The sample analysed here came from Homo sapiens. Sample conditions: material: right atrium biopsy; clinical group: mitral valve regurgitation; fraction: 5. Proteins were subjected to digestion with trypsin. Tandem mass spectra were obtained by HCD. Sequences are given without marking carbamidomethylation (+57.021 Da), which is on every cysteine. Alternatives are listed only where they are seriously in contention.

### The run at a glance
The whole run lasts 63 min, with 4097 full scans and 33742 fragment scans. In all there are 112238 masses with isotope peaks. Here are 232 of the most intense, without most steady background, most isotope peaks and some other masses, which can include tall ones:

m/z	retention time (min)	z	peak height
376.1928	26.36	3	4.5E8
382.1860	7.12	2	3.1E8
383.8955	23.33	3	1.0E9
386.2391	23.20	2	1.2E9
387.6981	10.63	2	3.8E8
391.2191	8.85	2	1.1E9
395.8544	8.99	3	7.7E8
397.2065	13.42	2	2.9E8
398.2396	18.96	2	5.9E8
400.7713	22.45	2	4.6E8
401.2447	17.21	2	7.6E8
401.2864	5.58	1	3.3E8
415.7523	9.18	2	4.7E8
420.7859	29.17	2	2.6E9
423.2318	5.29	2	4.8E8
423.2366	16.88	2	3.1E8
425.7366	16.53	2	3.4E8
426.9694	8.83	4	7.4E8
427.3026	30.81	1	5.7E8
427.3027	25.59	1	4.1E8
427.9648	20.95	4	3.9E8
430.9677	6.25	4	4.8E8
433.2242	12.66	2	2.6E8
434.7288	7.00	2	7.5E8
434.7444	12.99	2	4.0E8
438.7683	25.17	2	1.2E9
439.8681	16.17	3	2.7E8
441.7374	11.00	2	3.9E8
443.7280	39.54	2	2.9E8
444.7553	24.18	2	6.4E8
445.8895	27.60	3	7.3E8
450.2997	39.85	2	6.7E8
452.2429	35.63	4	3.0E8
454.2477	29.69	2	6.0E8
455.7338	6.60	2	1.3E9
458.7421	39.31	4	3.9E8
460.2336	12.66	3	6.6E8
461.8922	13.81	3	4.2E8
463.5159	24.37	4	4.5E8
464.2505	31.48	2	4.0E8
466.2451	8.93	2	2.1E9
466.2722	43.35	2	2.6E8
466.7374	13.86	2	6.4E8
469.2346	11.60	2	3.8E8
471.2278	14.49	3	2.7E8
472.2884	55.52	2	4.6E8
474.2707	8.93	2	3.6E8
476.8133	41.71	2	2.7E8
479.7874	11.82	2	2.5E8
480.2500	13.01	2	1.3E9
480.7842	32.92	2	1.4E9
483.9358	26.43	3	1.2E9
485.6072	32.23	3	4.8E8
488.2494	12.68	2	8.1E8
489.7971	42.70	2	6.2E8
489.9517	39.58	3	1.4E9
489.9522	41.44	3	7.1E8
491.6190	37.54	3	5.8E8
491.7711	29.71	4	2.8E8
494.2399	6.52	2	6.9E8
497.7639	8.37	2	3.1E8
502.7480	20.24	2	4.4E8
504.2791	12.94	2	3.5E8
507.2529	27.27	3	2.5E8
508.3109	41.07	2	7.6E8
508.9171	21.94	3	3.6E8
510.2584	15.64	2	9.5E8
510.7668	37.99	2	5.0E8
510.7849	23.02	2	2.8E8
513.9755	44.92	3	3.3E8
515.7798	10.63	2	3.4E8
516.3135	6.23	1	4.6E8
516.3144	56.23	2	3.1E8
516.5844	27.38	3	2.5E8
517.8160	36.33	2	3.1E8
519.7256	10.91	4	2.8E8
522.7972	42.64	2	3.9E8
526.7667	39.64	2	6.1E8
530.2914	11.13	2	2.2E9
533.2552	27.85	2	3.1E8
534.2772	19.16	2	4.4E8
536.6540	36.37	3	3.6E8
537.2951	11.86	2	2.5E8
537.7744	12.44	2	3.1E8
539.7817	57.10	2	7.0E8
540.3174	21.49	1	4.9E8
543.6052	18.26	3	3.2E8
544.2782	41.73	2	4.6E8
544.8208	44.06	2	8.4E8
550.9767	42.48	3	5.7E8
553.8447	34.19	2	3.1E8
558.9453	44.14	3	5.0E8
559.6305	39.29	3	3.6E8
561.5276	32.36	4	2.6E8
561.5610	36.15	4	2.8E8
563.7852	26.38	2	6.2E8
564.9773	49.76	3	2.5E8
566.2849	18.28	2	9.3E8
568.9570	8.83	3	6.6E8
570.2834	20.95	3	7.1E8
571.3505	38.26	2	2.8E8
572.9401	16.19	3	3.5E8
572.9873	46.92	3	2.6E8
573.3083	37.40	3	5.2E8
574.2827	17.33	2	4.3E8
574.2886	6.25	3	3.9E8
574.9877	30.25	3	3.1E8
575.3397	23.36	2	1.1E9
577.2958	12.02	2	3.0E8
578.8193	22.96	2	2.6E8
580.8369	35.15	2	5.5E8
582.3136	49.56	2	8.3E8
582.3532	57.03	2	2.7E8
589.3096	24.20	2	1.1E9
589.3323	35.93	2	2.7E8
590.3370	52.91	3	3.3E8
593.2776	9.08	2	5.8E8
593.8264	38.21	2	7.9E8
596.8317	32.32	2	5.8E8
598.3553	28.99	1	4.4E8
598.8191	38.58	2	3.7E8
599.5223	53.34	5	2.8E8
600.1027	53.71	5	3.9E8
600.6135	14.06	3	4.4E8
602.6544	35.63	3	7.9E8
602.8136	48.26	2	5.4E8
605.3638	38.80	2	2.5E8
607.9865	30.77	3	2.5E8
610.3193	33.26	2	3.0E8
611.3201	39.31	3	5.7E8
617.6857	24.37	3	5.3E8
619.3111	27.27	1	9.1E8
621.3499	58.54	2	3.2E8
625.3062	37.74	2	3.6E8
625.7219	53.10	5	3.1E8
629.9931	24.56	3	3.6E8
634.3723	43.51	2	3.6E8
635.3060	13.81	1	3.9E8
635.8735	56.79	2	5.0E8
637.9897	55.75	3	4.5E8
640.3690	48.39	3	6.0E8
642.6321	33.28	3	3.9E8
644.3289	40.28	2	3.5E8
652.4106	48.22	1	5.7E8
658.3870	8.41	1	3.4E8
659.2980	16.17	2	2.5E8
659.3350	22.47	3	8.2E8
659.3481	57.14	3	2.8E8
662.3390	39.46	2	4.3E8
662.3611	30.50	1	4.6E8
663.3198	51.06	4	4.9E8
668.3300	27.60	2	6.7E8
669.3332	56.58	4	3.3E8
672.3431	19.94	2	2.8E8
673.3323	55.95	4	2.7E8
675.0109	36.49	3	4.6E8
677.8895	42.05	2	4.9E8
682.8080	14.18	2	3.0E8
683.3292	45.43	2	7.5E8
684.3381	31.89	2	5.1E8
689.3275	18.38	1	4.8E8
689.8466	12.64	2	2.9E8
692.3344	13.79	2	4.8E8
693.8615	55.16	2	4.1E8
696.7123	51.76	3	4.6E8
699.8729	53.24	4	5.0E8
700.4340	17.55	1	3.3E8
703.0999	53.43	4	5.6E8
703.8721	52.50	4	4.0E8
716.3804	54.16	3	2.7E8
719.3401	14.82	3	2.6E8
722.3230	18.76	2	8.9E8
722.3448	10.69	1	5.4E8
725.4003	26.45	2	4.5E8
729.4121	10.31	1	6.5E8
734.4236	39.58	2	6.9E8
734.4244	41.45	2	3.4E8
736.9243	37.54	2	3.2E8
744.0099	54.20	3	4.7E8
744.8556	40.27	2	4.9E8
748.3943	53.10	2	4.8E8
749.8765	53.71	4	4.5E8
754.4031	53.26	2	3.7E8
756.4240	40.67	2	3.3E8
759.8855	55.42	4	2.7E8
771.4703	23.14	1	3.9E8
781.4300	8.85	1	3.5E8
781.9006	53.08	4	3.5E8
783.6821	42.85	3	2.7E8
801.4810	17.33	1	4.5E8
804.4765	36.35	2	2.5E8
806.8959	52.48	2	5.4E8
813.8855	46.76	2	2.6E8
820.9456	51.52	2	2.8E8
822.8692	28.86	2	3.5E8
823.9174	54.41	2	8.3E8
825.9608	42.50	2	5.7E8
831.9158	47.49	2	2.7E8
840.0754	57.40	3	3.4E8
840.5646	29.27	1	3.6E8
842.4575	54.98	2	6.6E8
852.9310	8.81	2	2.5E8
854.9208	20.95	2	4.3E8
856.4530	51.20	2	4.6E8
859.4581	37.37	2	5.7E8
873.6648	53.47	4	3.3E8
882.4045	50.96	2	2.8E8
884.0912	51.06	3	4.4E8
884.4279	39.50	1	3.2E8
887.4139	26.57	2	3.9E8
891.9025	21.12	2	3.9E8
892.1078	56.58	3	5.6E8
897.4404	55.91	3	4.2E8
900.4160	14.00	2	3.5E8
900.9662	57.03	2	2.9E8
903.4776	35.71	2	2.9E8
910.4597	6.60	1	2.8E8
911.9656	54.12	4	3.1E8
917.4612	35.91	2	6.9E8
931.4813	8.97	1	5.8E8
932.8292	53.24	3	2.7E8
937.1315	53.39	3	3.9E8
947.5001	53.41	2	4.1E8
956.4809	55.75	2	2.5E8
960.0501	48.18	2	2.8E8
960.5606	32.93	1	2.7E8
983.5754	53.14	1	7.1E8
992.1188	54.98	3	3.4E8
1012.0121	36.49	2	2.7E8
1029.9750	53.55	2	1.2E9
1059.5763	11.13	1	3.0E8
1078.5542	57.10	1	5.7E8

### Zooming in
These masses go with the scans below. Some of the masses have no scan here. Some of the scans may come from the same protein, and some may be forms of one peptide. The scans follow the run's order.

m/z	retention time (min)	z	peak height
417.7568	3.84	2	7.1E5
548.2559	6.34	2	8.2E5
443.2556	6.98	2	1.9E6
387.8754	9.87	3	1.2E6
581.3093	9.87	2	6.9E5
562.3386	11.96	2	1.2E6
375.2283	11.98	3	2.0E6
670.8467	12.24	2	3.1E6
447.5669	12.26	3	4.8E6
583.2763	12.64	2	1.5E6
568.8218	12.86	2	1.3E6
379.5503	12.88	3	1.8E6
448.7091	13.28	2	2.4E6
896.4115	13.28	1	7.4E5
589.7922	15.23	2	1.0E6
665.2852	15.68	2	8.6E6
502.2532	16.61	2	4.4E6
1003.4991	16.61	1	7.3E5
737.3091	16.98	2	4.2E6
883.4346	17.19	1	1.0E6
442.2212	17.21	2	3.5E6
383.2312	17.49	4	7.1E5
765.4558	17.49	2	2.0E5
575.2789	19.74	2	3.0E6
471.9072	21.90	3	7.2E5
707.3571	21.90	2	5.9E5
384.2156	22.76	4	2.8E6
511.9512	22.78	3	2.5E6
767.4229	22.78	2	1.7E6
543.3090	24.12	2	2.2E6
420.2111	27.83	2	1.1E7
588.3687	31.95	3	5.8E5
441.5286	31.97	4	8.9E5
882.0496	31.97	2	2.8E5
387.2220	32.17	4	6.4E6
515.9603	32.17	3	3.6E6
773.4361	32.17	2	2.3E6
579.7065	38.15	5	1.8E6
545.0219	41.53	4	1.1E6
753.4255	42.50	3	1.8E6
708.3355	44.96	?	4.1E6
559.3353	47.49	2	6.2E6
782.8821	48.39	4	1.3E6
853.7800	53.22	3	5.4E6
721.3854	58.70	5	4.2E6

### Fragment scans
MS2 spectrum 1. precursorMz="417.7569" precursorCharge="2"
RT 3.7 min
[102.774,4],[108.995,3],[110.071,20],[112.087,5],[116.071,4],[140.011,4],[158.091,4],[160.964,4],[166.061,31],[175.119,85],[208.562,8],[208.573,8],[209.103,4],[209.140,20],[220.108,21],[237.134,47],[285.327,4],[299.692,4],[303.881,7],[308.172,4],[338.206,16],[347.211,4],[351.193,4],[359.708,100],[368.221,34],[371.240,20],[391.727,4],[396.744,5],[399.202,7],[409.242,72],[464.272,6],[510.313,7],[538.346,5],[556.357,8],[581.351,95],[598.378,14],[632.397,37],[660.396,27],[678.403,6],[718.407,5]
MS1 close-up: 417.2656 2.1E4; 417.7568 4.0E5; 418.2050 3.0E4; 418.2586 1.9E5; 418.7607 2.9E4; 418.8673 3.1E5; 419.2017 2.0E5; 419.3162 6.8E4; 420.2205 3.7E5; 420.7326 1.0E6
Possible peptides:
1. VHARPVR (prob. 98%)
Interpreted peaks:
175.119	y1
371.240	y3
598.378	y5
299.692	y5^2
368.221	y6^2
237.134	b2
308.172	b3
464.272	b4
660.396	b6
158.091	y1-NH3
510.313	y4-NH3
581.351	y5-NH3
718.407	y6-NH3
359.708	y6-NH3^2
209.140	a2
632.397	a6
409.242	precursor-NH3^2
209.103	int(HA)
110.071	Imm-H
112.087	Imm-R-NH3

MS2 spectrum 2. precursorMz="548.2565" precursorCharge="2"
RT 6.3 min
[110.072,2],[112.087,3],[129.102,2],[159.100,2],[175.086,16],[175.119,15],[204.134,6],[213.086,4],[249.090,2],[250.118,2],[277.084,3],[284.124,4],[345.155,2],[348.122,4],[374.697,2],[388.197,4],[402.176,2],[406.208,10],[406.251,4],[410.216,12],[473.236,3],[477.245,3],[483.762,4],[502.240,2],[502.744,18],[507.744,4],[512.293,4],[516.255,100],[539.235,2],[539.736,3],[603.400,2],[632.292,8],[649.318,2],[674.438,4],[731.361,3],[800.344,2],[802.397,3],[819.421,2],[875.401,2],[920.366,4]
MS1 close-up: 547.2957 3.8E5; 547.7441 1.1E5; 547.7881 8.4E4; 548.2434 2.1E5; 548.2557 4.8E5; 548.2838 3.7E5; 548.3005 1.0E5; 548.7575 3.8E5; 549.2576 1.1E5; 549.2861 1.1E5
Possible peptides:
1. M[Oxidation]EAVGCTRR (prob. 99%)
Interpreted peaks:
175.119	y1
649.318	y5
374.697	y6^2
819.421	y7
410.216	y7^2
277.084	b2
348.122	b3
632.292	y5-NH3
731.361	y6-NH3
802.397	y7-NH3
213.086	b2-CH4SO
284.124	b3-CH4SO
249.090	a2
516.255	precursor-CH4SO^2
539.736	precursor-NH3^2
112.087	Imm-R-NH3

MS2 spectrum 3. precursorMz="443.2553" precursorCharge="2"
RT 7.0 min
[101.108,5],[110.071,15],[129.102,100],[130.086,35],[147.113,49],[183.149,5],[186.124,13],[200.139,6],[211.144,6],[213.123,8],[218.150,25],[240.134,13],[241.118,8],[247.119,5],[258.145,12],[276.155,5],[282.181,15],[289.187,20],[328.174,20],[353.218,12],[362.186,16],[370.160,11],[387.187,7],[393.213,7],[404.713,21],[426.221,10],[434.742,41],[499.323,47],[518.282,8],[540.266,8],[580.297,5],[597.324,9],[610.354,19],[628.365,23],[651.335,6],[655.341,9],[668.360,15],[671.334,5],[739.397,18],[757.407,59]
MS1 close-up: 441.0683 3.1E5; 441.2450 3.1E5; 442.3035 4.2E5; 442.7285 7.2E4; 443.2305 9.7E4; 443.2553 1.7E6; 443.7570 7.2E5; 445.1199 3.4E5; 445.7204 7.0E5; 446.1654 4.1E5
Possible peptides:
1. KEEPLAAK (prob. 99%)
Interpreted peaks:
147.113	y1
218.150	y2
289.187	y3
499.323	y5
628.365	y6
757.407	y7
258.145	b2
387.187	b3
597.324	b5
668.360	b6
739.397	b7
129.102	y1-H2O
130.086	y1-NH3
200.139	y2-H2O
610.354	y6-H2O
240.134	b2-H2O
241.118	b2-NH3
370.160	b3-NH3
580.297	b5-NH3
651.335	b6-NH3
101.108	a1
434.742	precursor-NH3^2
183.149	int(PL-CO)
211.144	int(PL)
282.181	int(PLA)
353.218	int(PLAA)

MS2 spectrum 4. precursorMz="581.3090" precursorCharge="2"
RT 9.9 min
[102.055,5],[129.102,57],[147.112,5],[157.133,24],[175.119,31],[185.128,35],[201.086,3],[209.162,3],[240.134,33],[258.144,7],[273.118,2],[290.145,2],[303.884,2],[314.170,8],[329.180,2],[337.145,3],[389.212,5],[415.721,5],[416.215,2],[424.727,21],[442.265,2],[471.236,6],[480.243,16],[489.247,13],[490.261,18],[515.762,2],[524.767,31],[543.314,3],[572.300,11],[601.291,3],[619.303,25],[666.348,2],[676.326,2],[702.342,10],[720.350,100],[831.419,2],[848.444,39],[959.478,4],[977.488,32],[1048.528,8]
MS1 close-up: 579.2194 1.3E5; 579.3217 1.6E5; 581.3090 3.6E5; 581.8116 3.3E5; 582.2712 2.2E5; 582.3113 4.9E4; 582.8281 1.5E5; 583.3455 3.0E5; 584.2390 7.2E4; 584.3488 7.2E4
Possible peptides:
1. LAEKTETVDR (prob. 99%)
Interpreted peaks:
175.119	y1
290.145	y2
389.212	y3
490.261	y4
619.303	y5
720.350	y6
848.444	y7
424.727	y7^2
977.488	y8
489.247	y8^2
1048.528	y9
524.767	y9^2
185.128	b2
314.170	b3
442.265	b4
543.314	b5
273.118	y2-NH3
601.291	y5-H2O
702.342	y6-H2O
831.419	y7-NH3
415.721	y7-H2O^2
416.215	y7-NH3^2
959.478	y8-H2O
480.243	y8-H2O^2
515.762	y9-H2O^2
157.133	a2
572.300	precursor-H2O^2
201.086	int(AE)
240.134	int(EK-H2O)
258.144	int(EK)
329.180	int(AEK)
102.055	Imm-E

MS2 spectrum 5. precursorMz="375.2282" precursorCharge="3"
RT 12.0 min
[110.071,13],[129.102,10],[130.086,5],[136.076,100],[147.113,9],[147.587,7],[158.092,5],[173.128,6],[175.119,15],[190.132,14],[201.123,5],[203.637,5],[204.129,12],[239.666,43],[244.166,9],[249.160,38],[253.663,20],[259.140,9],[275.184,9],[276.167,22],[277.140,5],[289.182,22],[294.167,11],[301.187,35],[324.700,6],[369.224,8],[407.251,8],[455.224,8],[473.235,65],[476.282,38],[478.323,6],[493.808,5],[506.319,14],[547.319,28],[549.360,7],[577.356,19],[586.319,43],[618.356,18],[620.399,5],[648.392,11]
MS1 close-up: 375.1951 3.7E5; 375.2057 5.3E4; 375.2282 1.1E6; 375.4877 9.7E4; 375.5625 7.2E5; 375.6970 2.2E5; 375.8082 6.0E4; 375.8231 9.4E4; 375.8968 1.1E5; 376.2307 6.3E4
Possible peptides:
1. HRLVAATVTR (prob. 99%)
Interpreted peaks:
175.119	y1
276.167	y2
476.282	y4
547.319	y5
618.356	y6
493.808	y9^2
294.167	b2
147.587	b2^2
407.251	b3
204.129	b3^2
506.319	b4
253.663	b4^2
577.356	b5
289.182	b5^2
648.392	b6
324.700	b6^2
158.092	y1-NH3
259.140	y2-NH3
277.140	b2-NH3
478.323	a4
549.360	a5
620.399	a6
369.224	precursor-H2O^3
173.128	int(TV-CO)
201.123	int(TV)
110.071	Imm-H

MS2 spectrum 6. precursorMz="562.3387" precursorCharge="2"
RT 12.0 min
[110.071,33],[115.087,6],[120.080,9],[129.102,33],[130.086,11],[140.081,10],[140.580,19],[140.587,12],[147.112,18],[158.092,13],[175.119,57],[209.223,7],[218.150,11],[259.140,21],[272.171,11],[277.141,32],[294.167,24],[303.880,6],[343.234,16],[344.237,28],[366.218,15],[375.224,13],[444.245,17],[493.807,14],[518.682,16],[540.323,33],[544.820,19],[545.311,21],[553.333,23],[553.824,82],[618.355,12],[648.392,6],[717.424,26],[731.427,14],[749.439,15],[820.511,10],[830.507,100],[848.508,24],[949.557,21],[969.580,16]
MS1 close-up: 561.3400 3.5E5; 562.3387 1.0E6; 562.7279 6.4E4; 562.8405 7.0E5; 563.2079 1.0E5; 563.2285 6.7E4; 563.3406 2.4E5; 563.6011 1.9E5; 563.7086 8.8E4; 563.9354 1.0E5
The same neutral mass as scan 5, at another charge and at about the same time. Shared peaks include that scan's b2, b6, y1, y6 and y9^2.
Possible peptides:
1. HRLVAATVTR (prob. 99%)
Interpreted peaks:
175.119	y1
618.355	y6
717.424	y7
830.507	y8
493.807	y9^2
294.167	b2
648.392	b6
749.439	b7
375.224	b7^2
848.508	b8
949.557	b9
158.092	y1-NH3
259.140	y2-NH3
969.580	y9-NH3
277.141	b2-NH3
731.427	b7-H2O
366.218	b7-H2O^2
820.511	a8
553.333	precursor-H2O^2
553.824	precursor-NH3^2
110.071	Imm-H

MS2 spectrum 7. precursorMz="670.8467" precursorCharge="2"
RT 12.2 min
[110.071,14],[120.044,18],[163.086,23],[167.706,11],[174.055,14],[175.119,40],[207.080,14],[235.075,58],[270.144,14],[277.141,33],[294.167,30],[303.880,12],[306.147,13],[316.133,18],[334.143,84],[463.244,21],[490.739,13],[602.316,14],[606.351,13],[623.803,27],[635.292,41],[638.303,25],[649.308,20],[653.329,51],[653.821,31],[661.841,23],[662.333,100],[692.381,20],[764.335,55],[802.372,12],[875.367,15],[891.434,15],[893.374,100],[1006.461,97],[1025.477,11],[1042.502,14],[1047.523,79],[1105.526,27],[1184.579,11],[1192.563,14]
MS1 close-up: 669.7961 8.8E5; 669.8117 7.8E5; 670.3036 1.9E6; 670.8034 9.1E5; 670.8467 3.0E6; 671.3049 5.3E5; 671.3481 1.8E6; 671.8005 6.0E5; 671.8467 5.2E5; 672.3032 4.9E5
Possible peptides:
1. HRGVLECQVSR (prob. 99%)
Interpreted peaks:
175.119	y1
649.308	y5
891.434	y7
1047.523	y9
602.316	y10^2
294.167	b2
692.381	b6
490.739	b8^2
277.141	b2-NH3
661.841	precursor-H2O^2
662.333	precursor-NH3^2
110.071	Imm-H

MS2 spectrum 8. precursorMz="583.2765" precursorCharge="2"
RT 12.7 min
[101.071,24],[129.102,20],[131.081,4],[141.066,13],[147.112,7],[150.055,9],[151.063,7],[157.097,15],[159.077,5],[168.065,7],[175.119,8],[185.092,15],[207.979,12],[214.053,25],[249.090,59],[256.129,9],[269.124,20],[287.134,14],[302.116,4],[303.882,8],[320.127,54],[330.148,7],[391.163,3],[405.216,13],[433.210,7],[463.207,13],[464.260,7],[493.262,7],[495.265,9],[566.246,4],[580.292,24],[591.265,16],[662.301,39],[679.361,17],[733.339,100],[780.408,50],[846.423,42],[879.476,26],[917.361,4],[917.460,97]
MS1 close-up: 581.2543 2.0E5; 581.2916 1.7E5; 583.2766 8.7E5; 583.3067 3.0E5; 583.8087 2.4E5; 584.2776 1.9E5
Possible peptides:
1. TM[Oxidation]AIAAQGACR (prob. 99%)
Interpreted peaks:
175.119	y1
463.207	y4
591.265	y5
662.301	y6
733.339	y7
846.423	y8
917.460	y9
249.090	b2
320.127	b3
433.210	b4
185.092	b2-CH4SO
256.129	b3-CH4SO
302.116	b3-H2O
405.216	a4
101.071	Imm-Q

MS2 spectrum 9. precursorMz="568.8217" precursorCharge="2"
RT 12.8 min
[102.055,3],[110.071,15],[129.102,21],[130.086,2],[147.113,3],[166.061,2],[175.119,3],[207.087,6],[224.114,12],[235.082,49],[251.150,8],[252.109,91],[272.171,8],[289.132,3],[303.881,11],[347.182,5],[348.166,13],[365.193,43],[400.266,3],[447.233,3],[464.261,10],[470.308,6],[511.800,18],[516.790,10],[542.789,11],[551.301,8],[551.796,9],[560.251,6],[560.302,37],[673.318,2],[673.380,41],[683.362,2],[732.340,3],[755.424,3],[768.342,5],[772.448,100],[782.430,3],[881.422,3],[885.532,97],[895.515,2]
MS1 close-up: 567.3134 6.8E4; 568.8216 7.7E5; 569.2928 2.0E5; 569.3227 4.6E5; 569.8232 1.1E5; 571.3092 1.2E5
Possible peptides:
1. NHLVICKPR (prob. 99%)
Interpreted peaks:
175.119	y1
272.171	y2
400.266	y3
673.380	y5
772.448	y6
885.532	y7
511.800	y8^2
252.109	b2
365.193	b3
464.261	b4
755.424	y6-NH3
235.082	b2-NH3
347.182	b3-H2O
348.166	b3-NH3
447.233	b4-NH3
224.114	a2
251.150	int(HL)
289.132	int(CK)
110.071	Imm-H

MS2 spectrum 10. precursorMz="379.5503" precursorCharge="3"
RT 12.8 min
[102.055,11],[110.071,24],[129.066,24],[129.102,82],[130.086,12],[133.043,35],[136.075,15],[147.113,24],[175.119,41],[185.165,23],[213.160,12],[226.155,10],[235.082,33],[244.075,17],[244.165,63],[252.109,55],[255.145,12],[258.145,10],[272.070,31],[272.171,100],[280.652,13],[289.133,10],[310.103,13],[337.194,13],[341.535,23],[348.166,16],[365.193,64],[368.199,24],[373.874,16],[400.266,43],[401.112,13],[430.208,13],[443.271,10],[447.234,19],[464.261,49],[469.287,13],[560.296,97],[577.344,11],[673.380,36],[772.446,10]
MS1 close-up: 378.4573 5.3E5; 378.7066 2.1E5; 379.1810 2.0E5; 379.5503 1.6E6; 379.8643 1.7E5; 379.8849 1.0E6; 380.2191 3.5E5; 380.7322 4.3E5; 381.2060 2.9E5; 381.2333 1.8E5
Same neutral mass as scan 9, at another charge and at about the same time. Shared peaks include scan 9's b2, b3, b4, y1, y2, y3, y5 and y6.
Possible peptides:
1. NHLVICKPR (prob. 99%)
Interpreted peaks:
175.119	y1
272.171	y2
400.266	y3
560.296	y4
280.652	y4^2
673.380	y5
337.194	y5^2
772.446	y6
443.271	y7^2
341.535	y8^3
252.109	b2
365.193	b3
464.261	b4
577.344	b5
255.145	y2-NH3
235.082	b2-NH3
348.166	b3-NH3
447.234	b4-NH3
373.874	precursor-NH3^3
185.165	int(LV-CO)
213.160	int(LV)
226.155	int(KP)
289.133	int(CK)
110.071	Imm-H
133.043	Imm-C(cam)

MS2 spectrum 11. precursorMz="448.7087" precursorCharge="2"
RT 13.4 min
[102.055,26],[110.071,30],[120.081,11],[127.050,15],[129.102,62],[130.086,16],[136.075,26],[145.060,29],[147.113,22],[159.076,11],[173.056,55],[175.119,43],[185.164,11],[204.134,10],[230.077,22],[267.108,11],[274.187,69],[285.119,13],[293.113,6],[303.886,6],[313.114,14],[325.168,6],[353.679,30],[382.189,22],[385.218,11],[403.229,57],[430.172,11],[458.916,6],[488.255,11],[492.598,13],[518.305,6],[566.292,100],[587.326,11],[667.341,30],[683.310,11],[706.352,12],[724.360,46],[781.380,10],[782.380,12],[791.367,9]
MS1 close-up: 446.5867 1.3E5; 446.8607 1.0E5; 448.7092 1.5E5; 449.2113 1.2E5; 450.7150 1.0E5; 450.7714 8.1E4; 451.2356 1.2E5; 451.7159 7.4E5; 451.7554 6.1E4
Possible peptides:
1. DGGTYEVR (prob. 99%)
Interpreted peaks:
175.119	y1
274.187	y2
403.229	y3
566.292	y4
667.341	y5
724.360	y6
781.380	y7
173.056	b2
230.077	b3
385.218	y3-H2O
325.168	y5-H2O^2
706.352	y6-H2O
353.679	y6-H2O^2
382.189	y7-H2O^2
313.114	b4-H2O
145.060	a2
159.076	int(GT)
293.113	int(YE)
102.055	Imm-E
136.075	Imm-Y

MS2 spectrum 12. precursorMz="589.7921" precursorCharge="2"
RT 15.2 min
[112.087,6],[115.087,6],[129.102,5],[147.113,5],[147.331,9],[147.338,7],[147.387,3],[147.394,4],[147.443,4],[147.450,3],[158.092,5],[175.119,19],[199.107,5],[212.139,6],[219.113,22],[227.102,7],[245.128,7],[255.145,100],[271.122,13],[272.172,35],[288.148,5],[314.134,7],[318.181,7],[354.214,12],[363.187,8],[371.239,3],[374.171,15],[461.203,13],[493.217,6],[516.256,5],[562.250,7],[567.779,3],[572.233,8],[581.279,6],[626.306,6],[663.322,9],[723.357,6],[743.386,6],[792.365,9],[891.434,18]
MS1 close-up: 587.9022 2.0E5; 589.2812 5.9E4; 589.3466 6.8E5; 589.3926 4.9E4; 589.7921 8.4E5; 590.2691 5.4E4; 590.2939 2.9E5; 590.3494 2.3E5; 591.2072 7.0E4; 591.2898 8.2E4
Possible peptides:
1. MRVEAVGCTR (prob. 99%)
Interpreted peaks:
175.119	y1
493.217	y4
663.322	y6
792.365	y7
891.434	y8
288.148	b2
516.256	b4
743.386	b7
158.092	y1-NH3
271.122	b2-NH3
363.187	b7-H2O^2
581.279	precursor-NH3^2
112.087	Imm-R-NH3

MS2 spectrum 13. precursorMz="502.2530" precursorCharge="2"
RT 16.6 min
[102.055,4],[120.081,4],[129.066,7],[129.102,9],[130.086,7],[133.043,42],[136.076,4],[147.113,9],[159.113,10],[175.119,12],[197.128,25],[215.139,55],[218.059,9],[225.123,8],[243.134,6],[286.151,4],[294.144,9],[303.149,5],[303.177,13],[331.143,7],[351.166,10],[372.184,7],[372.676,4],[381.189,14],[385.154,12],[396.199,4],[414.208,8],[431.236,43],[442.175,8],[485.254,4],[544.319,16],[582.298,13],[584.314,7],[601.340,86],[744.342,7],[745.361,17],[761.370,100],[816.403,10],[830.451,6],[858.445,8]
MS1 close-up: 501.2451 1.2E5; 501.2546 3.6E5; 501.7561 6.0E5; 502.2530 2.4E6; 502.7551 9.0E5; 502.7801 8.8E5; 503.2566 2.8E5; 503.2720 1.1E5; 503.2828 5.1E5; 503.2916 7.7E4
Possible peptides:
1. EICGIQQR (prob. 99%)
Interpreted peaks:
175.119	y1
303.177	y2
431.236	y3
544.319	y4
601.340	y5
761.370	y6
381.189	y6^2
243.134	b2
286.151	y2-NH3
414.208	y3-NH3
584.314	y5-NH3
744.342	y6-NH3
372.676	y6-NH3^2
225.123	b2-H2O
385.154	b3-H2O
442.175	b4-H2O
102.055	a1
215.139	a2
218.059	int(CG)
331.143	int(ICG)
133.043	Imm-C(cam)

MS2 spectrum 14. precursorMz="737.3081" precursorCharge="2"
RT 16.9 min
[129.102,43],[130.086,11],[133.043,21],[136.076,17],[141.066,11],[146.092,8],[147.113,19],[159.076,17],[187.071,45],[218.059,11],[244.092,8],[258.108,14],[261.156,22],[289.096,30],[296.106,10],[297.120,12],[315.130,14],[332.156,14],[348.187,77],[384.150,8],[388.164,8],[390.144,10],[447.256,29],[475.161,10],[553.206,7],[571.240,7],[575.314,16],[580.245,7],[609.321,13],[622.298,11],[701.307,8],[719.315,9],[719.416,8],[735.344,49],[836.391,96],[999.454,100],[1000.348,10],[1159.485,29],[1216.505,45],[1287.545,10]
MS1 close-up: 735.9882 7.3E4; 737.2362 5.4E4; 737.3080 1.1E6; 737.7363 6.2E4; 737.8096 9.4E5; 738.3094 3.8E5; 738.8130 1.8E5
Possible peptides:
1. ADAGCYTCQVSNK (prob. 99%)
Interpreted peaks:
147.113	y1
261.156	y2
348.187	y3
447.256	y4
575.314	y5
735.344	y6
836.391	y7
999.454	y8
1159.485	y9
580.245	y9^2
1216.505	y10
1287.545	y11
187.071	b2
258.108	b3
315.130	b4
475.161	b5
129.102	y1-H2O
130.086	y1-NH3
571.240	y9-H2O^2
297.120	b4-H2O
159.076	a2
218.059	int(GC)
244.092	int(DAG)
289.096	int(CQ)
388.164	int(CQV)
390.144	int(TCQ)
553.206	int(YTCQ)
133.043	Imm-C(cam)
136.076	Imm-Y

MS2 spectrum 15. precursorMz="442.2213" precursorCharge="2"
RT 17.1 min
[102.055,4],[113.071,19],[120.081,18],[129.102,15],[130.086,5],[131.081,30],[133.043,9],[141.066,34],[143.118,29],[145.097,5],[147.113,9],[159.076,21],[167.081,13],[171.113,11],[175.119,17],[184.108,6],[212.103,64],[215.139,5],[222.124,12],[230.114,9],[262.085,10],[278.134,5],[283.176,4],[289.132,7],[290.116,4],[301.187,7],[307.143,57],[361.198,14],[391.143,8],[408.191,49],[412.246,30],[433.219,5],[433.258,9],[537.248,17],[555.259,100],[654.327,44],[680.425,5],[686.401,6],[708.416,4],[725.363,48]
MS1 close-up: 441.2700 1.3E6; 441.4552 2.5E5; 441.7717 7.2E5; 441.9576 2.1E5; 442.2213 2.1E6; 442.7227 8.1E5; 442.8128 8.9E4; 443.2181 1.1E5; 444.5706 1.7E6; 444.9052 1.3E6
Possible peptides:
1. GTAVFTCK (prob. 99%)
Interpreted peaks:
147.113	y1
307.143	y2
408.191	y3
555.259	y4
278.134	y4^2
654.327	y5
725.363	y6
159.076	b2
230.114	b3
129.102	y1-H2O
130.086	y1-NH3
289.132	y2-H2O
290.116	y2-NH3
537.248	y4-H2O
141.066	b2-H2O
212.103	b3-H2O
131.081	a2
433.219	precursor-H2O^2
143.118	int(AV-CO)
171.113	int(AV)
262.085	int(TC)
120.081	Imm-F
133.043	Imm-C(cam)

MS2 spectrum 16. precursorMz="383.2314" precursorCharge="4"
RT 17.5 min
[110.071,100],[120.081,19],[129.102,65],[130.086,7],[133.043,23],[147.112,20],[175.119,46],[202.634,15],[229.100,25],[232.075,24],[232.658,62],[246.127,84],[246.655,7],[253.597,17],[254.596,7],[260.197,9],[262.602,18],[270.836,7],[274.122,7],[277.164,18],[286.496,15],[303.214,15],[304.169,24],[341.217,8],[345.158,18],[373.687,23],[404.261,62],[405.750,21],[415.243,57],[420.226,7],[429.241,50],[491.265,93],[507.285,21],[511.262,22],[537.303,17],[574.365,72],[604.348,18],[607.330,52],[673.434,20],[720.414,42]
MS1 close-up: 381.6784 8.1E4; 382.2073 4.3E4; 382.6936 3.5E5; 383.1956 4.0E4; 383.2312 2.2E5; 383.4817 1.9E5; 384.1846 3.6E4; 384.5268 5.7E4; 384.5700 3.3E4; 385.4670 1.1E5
Possible peptides:
1. VRVHDLHVGITKR (prob. 99%)
Interpreted peaks:
175.119	y1
303.214	y2
404.261	y3
202.634	y3^2
574.365	y5
673.434	y6
405.750	y7^2
270.836	y7^3
246.655	b4^2
607.330	b5
304.169	b5^2
720.414	b6
429.241	b7^2
286.496	b7^3
507.285	b9^2
120.081	b2-NH3^2
110.071	Imm-H

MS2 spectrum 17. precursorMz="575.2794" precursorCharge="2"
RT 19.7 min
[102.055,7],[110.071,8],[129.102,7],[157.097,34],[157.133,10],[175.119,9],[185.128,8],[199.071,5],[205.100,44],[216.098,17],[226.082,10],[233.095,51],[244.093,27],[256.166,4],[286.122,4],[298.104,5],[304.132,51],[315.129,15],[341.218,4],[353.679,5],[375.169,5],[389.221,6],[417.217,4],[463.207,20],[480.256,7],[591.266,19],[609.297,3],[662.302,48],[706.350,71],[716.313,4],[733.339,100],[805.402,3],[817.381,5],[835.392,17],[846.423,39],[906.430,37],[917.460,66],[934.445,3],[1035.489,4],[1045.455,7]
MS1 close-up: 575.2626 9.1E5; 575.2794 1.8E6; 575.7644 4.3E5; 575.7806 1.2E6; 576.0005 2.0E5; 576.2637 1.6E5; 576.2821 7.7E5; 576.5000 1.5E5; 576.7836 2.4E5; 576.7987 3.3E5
Compared with scan 8, this peptide measures about 15.99 Da lighter. Recurring here: that scan's y1, y4, y5, y6, y7, y8 and y9. Moved by the same mass: that scan's b2 to 233.095, b3 to 304.132, b4 to 417.217.
Possible peptides:
1. TMAIAAQGACR (prob. 99%)
Interpreted peaks:
175.119	y1
463.207	y4
591.266	y5
662.302	y6
733.339	y7
846.423	y8
917.460	y9
233.095	b2
304.132	b3
417.217	b4
716.313	y7-NH3
286.122	b3-H2O
205.100	a2
389.221	a4
157.133	int(AI-CO)
185.128	int(AI)
256.166	int(AIA)

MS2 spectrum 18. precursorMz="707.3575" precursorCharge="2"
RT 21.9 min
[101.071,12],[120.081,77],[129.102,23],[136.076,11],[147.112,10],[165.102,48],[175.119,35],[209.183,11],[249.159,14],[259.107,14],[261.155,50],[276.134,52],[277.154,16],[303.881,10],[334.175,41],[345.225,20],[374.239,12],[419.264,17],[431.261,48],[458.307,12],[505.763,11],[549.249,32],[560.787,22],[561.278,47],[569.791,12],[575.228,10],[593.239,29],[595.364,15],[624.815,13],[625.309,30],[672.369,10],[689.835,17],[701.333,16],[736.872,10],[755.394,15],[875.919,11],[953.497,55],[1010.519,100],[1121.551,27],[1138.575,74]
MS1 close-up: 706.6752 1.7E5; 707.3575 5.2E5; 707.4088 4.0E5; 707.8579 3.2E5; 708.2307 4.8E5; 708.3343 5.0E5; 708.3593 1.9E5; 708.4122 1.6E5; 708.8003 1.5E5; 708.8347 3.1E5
Possible peptides:
1. FQQGPTCHLAVR (prob. 99%)
Interpreted peaks:
175.119	y1
345.225	y3
458.307	y4
595.364	y5
755.394	y6
953.497	y8
1010.519	y9
505.763	y9^2
1138.575	y10
569.791	y10^2
276.134	b2
1121.551	y10-NH3
560.787	y10-H2O^2
561.278	y10-NH3^2
624.815	y11-H2O^2
625.309	y11-NH3^2
259.107	b2-NH3
101.071	Imm-Q
120.081	Imm-F

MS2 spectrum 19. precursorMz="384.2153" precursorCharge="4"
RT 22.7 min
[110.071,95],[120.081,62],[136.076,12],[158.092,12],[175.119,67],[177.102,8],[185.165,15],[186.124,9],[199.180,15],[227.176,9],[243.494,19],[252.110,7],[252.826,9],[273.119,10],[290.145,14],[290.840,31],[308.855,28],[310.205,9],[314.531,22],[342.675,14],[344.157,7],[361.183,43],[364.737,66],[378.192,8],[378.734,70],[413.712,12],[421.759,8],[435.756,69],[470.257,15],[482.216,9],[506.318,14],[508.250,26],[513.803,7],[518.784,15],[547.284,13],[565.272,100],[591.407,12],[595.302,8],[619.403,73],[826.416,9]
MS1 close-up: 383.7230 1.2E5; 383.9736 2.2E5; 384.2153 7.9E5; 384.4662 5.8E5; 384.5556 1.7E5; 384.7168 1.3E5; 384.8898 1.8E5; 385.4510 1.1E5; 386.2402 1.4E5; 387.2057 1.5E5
Possible peptides:
1. HRLVLHNVGFADR (prob. 99%)
Interpreted peaks:
175.119	y1
290.145	y2
361.183	y3
508.250	y4
565.272	y5
506.318	b4
619.403	b5
310.205	b5^2
378.734	b6^2
252.826	b6^3
435.756	b7^2
290.840	b7^3
513.803	b9^2
158.092	y1-NH3
273.119	y2-NH3
344.157	y3-NH3
591.407	a5
252.110	int(HN)
110.071	Imm-H
120.081	Imm-F

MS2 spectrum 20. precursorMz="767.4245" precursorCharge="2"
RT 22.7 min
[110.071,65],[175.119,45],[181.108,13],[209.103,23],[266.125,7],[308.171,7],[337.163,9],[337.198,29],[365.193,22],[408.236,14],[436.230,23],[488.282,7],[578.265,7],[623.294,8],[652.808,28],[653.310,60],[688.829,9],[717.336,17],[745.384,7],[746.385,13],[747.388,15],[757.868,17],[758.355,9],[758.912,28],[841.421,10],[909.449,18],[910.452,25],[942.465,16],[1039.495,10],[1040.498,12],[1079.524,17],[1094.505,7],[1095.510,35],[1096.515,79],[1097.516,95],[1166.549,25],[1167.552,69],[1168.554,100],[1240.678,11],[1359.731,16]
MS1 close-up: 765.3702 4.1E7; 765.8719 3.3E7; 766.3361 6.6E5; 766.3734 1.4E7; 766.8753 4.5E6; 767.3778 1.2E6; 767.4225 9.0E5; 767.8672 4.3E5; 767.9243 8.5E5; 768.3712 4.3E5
Possible peptides:
1. HRLVLHNVGFADR (prob. 60%)
Interpreted peaks:
175.119	y1
1240.678	y11
1359.731	b12
758.912	precursor-NH3^2
110.071	Imm-H

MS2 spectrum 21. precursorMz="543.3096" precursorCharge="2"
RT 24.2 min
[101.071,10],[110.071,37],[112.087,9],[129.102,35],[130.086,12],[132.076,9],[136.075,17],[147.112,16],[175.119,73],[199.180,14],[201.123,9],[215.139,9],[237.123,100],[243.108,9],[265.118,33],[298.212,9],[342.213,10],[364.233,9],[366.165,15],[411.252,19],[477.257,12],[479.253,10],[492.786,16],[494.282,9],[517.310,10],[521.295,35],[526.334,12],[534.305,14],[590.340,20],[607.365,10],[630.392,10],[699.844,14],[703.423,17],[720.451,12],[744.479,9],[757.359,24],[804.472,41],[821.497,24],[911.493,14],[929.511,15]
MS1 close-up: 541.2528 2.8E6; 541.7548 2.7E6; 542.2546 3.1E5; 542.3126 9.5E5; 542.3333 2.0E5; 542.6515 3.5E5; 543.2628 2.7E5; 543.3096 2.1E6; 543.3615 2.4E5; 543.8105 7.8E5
Possible peptides:
1. TYTLIYRR (prob. 99%)
Interpreted peaks:
175.119	y1
494.282	y3
607.365	y4
720.451	y5
821.497	y6
411.252	y6^2
492.786	y7^2
265.118	b2
366.165	b3
479.253	b4
911.493	b7
477.257	y3-NH3
590.340	y4-NH3
703.423	y5-NH3
804.472	y6-NH3
237.123	a2
534.305	precursor-H2O^2
215.139	int(TL)
112.087	Imm-R-NH3
136.075	Imm-Y

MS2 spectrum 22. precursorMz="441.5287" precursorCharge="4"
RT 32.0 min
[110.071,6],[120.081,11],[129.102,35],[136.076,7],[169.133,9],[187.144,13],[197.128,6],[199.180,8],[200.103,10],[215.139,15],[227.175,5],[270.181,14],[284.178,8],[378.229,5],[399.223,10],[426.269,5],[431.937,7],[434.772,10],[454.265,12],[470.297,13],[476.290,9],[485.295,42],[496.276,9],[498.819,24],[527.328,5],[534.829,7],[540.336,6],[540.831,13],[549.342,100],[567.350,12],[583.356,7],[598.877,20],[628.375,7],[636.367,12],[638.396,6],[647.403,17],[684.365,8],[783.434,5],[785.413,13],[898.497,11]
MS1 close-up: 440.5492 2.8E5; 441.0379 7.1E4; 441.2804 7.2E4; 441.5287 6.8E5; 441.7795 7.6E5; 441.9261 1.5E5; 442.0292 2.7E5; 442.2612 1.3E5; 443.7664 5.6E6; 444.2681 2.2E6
Possible peptides:
1. VKELPVTLVRPLRDK (prob. 90%)
Interpreted peaks:
628.375	y5
498.819	y8^2
549.342	y9^2
598.877	y10^2
647.403	y11^2
431.937	y11^3
470.297	b4
567.350	b5
284.178	b5^2
129.102	y1-H2O
540.336	y9-H2O^2
540.831	y9-NH3^2
638.396	y11-H2O^2
169.133	int(PV-CO)
187.144	int(TL-CO)
197.128	int(PV)
215.139	int(TL)

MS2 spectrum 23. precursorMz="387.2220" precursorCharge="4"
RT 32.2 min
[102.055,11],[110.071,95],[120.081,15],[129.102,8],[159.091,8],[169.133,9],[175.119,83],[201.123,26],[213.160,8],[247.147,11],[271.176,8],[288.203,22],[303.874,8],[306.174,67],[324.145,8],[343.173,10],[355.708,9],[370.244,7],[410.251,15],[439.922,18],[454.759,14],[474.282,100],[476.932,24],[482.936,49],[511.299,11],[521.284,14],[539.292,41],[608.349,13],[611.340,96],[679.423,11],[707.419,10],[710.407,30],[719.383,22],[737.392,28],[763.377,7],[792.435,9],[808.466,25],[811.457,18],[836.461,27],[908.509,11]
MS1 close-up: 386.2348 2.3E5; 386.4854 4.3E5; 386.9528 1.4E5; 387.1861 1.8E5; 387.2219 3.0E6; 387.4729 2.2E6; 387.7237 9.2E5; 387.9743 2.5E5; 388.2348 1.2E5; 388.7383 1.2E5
Possible peptides:
1. VEGRPVPTVHWLR (prob. 99%)
Interpreted peaks:
175.119	y1
288.203	y2
474.282	y3
611.340	y4
306.174	y4^2
710.407	y5
355.708	y5^2
811.457	y6
908.509	y7
454.759	y7^2
439.922	y11^3
482.936	y12^3
539.292	b5
836.461	b8
271.176	y2-NH3
521.284	b5-H2O
201.123	a2
511.299	a5
808.466	a8
324.145	int(HW)
343.173	int(EGR)
410.251	int(GRPV)
102.055	Imm-E
110.071	Imm-H
159.091	Imm-W

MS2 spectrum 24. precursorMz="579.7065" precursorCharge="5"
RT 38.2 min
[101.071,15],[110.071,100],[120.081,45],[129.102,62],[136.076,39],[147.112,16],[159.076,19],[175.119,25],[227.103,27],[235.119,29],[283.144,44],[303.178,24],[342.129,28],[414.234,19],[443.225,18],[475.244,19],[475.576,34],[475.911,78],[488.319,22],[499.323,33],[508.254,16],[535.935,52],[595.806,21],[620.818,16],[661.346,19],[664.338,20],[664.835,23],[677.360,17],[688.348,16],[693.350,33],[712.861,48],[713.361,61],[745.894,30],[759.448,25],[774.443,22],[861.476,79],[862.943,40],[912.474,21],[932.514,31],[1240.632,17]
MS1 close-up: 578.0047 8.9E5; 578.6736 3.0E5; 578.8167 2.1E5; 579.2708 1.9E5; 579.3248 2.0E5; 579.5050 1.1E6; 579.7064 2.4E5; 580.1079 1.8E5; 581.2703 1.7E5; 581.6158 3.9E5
Possible peptides:
1. LKGVTPEDAGTVSFHLGNHASSAQLTVR selected as M+2 (prob. 90%)
Interpreted peaks:
175.119	y1
488.319	y4
774.443	y7
861.476	y8
932.514	y9
1240.632	y12
620.818	y12^2
677.360	y13^2
745.894	y14^2
862.943	y16^2
661.346	y19^3
499.323	b5
912.474	b18^2
693.350	b14-NH3^2
159.076	int(GT)
227.103	int(PE)
342.129	int(PED)
414.234	int(AQLT)
101.071	Imm-Q
110.071	Imm-H
120.081	Imm-F

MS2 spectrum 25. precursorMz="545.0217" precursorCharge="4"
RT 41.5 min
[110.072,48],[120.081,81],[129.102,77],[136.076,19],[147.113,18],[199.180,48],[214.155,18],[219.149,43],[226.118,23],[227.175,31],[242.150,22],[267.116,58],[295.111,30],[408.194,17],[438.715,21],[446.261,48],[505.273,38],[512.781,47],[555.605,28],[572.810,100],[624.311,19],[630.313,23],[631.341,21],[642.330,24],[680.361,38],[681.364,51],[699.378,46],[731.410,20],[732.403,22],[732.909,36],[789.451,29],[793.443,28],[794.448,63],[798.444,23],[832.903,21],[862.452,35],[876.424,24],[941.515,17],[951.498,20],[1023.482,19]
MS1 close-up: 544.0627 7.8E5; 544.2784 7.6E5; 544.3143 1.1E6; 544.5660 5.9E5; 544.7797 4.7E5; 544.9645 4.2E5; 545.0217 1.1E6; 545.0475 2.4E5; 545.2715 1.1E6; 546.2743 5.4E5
Possible peptides:
1. DGVQLGPSDKYDFLHTAGTR (prob. 60%)
Interpreted peaks:
505.273	y5
642.330	y6
832.903	y15^2
555.605	y15^3
624.311	y6-H2O
110.072	Imm-H
120.081	Imm-F
136.076	Imm-Y
Probably co-isolated: M[Oxidation]FLSFPTTK (2+, m/z 544.28): y1 147.113, b2 295.111, b3 408.194, y4 446.261, y6 680.361, y7 793.443

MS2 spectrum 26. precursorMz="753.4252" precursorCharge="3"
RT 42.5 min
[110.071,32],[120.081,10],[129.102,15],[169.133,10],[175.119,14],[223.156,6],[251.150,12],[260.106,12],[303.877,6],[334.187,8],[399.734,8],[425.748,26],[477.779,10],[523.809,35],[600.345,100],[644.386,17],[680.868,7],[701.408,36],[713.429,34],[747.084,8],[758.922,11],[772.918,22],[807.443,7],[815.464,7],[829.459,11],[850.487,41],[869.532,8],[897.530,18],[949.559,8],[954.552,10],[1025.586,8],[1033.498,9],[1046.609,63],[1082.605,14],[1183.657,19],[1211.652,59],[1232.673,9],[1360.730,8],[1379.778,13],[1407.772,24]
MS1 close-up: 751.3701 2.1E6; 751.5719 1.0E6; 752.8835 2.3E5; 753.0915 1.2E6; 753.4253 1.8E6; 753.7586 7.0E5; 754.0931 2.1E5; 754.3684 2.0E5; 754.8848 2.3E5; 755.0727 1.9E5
Possible peptides:
1. FRVAAVGPVGAGEPVHLPQTVR selected as M+1 (prob. 99%)
Interpreted peaks:
175.119	y1
600.345	y5
713.429	y6
850.487	y7
425.748	y7^2
949.559	y8
1046.609	y9
523.809	y9^2
1232.673	y11
1360.730	y13
680.868	y13^2
807.443	y16^2
644.386	b6
701.408	b7
399.734	b8^2
897.530	b9
954.552	b10
477.779	b10^2
1025.586	b11
1082.605	b12
1211.652	b13
1407.772	b15
772.918	b16^2
829.459	b17^2
869.532	a9
1183.657	a13
1379.778	a15
747.084	precursor-H2O^3
223.156	int(HL-CO)
251.150	int(HL)
334.187	int(PVH)
110.071	Imm-H
120.081	Imm-F

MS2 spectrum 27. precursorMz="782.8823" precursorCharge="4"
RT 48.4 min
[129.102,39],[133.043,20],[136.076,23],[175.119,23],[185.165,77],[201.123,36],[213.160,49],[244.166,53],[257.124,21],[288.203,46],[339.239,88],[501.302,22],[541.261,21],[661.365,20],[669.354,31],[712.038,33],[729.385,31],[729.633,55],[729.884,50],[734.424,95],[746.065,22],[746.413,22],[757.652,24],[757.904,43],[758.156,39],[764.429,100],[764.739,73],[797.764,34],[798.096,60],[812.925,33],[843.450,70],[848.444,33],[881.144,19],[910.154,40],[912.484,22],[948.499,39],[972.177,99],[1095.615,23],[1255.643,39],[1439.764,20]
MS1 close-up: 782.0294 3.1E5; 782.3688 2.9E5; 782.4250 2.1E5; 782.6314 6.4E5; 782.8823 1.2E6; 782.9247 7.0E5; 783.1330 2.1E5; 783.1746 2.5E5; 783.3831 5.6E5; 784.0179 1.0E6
Possible peptides:
1. QHQGTYTCIASNAAGQALCSASLHVSGLPK selected as M+1 (prob. 60%)
Interpreted peaks:
244.166	y2
501.302	y5
1095.615	y11
1255.643	y12
1439.764	y14
812.925	y16^2
848.444	y17^2
129.102	y1-H2O
339.239	y3-H2O
133.043	Imm-C(cam)
136.076	Imm-Y

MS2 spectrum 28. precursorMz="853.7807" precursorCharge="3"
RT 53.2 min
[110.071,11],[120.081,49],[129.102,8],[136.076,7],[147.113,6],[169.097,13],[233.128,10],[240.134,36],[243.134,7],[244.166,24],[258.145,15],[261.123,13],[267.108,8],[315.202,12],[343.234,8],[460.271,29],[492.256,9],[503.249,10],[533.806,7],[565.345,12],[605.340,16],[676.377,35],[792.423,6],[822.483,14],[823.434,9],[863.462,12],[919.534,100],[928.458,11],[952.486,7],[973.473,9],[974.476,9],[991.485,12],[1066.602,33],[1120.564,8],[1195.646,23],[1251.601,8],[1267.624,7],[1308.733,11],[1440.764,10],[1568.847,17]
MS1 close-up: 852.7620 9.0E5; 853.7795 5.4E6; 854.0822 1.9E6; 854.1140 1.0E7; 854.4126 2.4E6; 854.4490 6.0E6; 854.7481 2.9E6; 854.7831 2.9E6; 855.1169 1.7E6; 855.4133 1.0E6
Possible peptides:
1. VSALNSFGQSPYLEFPGTVHLAPK (prob. 90%)
Interpreted peaks:
147.113	y1
244.166	y2
315.202	y3
565.345	y5
822.483	y8
919.534	y9
460.271	y9^2
1066.602	y10
533.806	y10^2
1195.646	y11
1308.733	y12
1568.847	y14
258.145	b3
991.485	b10
1251.601	b12
129.102	y1-H2O
169.097	b2-H2O
240.134	b3-H2O
973.473	b10-H2O
233.128	int(PY-CO)
243.134	int(LE)
261.123	int(PY)
492.256	int(PGTVH)
503.249	int(PYLE)
605.340	int(PGTVHL)
110.071	Imm-H
120.081	Imm-F
136.076	Imm-Y
974.476	b10-H2O M+1

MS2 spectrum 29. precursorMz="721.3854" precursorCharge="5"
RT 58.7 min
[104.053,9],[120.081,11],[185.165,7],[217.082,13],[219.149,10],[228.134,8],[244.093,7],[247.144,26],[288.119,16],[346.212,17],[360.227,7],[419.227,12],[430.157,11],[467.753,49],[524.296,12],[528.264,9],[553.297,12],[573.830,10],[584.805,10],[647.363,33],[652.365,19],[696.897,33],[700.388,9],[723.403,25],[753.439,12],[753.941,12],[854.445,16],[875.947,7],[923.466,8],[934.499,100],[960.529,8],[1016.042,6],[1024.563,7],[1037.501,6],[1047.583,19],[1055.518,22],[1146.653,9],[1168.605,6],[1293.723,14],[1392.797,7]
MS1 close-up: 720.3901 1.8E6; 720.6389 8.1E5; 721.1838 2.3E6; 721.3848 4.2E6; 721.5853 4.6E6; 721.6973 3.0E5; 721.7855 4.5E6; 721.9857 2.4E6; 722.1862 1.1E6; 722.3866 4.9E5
Possible peptides: none found

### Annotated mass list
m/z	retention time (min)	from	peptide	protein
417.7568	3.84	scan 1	VHARPVR	OBSCN
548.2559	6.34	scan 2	M[Oxidation]EAVGCTRR	OBSCN
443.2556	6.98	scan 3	KEEPLAAK	OBSCN
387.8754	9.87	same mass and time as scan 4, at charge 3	LAEKTETVDR	MYH14
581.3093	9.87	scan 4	LAEKTETVDR	MYH14
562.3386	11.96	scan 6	HRLVAATVTR	OBSCN
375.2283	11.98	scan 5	HRLVAATVTR	OBSCN
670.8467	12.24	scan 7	HRGVLECQVSR	OBSCN
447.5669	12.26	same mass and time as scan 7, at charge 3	HRGVLECQVSR	OBSCN
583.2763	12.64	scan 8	TM[Oxidation]AIAAQGACR	OBSCN
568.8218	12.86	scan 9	NHLVICKPR	OBSCN
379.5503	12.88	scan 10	NHLVICKPR	OBSCN
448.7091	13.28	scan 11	DGGTYEVR	OBSCN
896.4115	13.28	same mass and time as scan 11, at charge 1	DGGTYEVR	OBSCN
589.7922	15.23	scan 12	MRVEAVGCTR	a variant or close relative of OBSCN
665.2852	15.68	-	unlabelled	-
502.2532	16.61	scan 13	EICGIQQR	OBSCN
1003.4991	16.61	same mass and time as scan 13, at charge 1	EICGIQQR	OBSCN
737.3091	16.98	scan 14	ADAGCYTCQVSNK	OBSCN
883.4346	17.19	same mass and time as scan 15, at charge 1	GTAVFTCK	OBSCN
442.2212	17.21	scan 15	GTAVFTCK	OBSCN
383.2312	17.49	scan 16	VRVHDLHVGITKR	OBSCN
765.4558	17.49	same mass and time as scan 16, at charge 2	VRVHDLHVGITKR	OBSCN
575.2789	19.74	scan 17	TMAIAAQGACR	OBSCN
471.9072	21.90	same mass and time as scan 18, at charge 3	FQQGPTCHLAVR	OBSCN
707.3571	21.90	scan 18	FQQGPTCHLAVR	OBSCN
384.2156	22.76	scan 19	HRLVLHNVGFADR	OBSCN
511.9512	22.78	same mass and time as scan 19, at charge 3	HRLVLHNVGFADR	OBSCN
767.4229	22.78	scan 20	HRLVLHNVGFADR (uncertain)	OBSCN, if the peptide is right
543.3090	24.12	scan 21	TYTLIYRR	OBSCN
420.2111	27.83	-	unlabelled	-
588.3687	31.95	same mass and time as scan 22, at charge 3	VKELPVTLVRPLRDK	OBSCN
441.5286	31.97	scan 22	VKELPVTLVRPLRDK	OBSCN
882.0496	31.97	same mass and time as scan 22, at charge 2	VKELPVTLVRPLRDK	OBSCN
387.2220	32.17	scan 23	VEGRPVPTVHWLR	OBSCN
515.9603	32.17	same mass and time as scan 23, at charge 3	VEGRPVPTVHWLR	OBSCN
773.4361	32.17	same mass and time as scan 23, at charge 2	VEGRPVPTVHWLR	OBSCN
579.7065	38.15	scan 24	LKGVTPEDAGTVSFHLGNHASSAQLTVR selected as M+2	OBSCN
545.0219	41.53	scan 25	DGVQLGPSDKYDFLHTAGTR (uncertain)	OBSCN, if the peptide is right
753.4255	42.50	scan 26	FRVAAVGPVGAGEPVHLPQTVR selected as M+1	OBSCN
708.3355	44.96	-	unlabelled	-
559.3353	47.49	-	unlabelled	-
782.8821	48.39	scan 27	QHQGTYTCIASNAAGQALCSASLHVSGLPK selected as M+1 (uncertain)	OBSCN, if the peptide is right
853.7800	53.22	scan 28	VSALNSFGQSPYLEFPGTVHLAPK	OBSCN
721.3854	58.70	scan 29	unlabelled	-

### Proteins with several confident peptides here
- Scans 1, 2, 3, 5, 6, 7, 8, 9, 10, 11, 12, 13, 14, 15, 16, 17, 18, 19, 21, 22, 23, 24, 26 and 28: 21 peptides of Obscurin (OBSCN, Q5VST9) or of its close relatives. Scans 20, 25 and 27 may belong here too.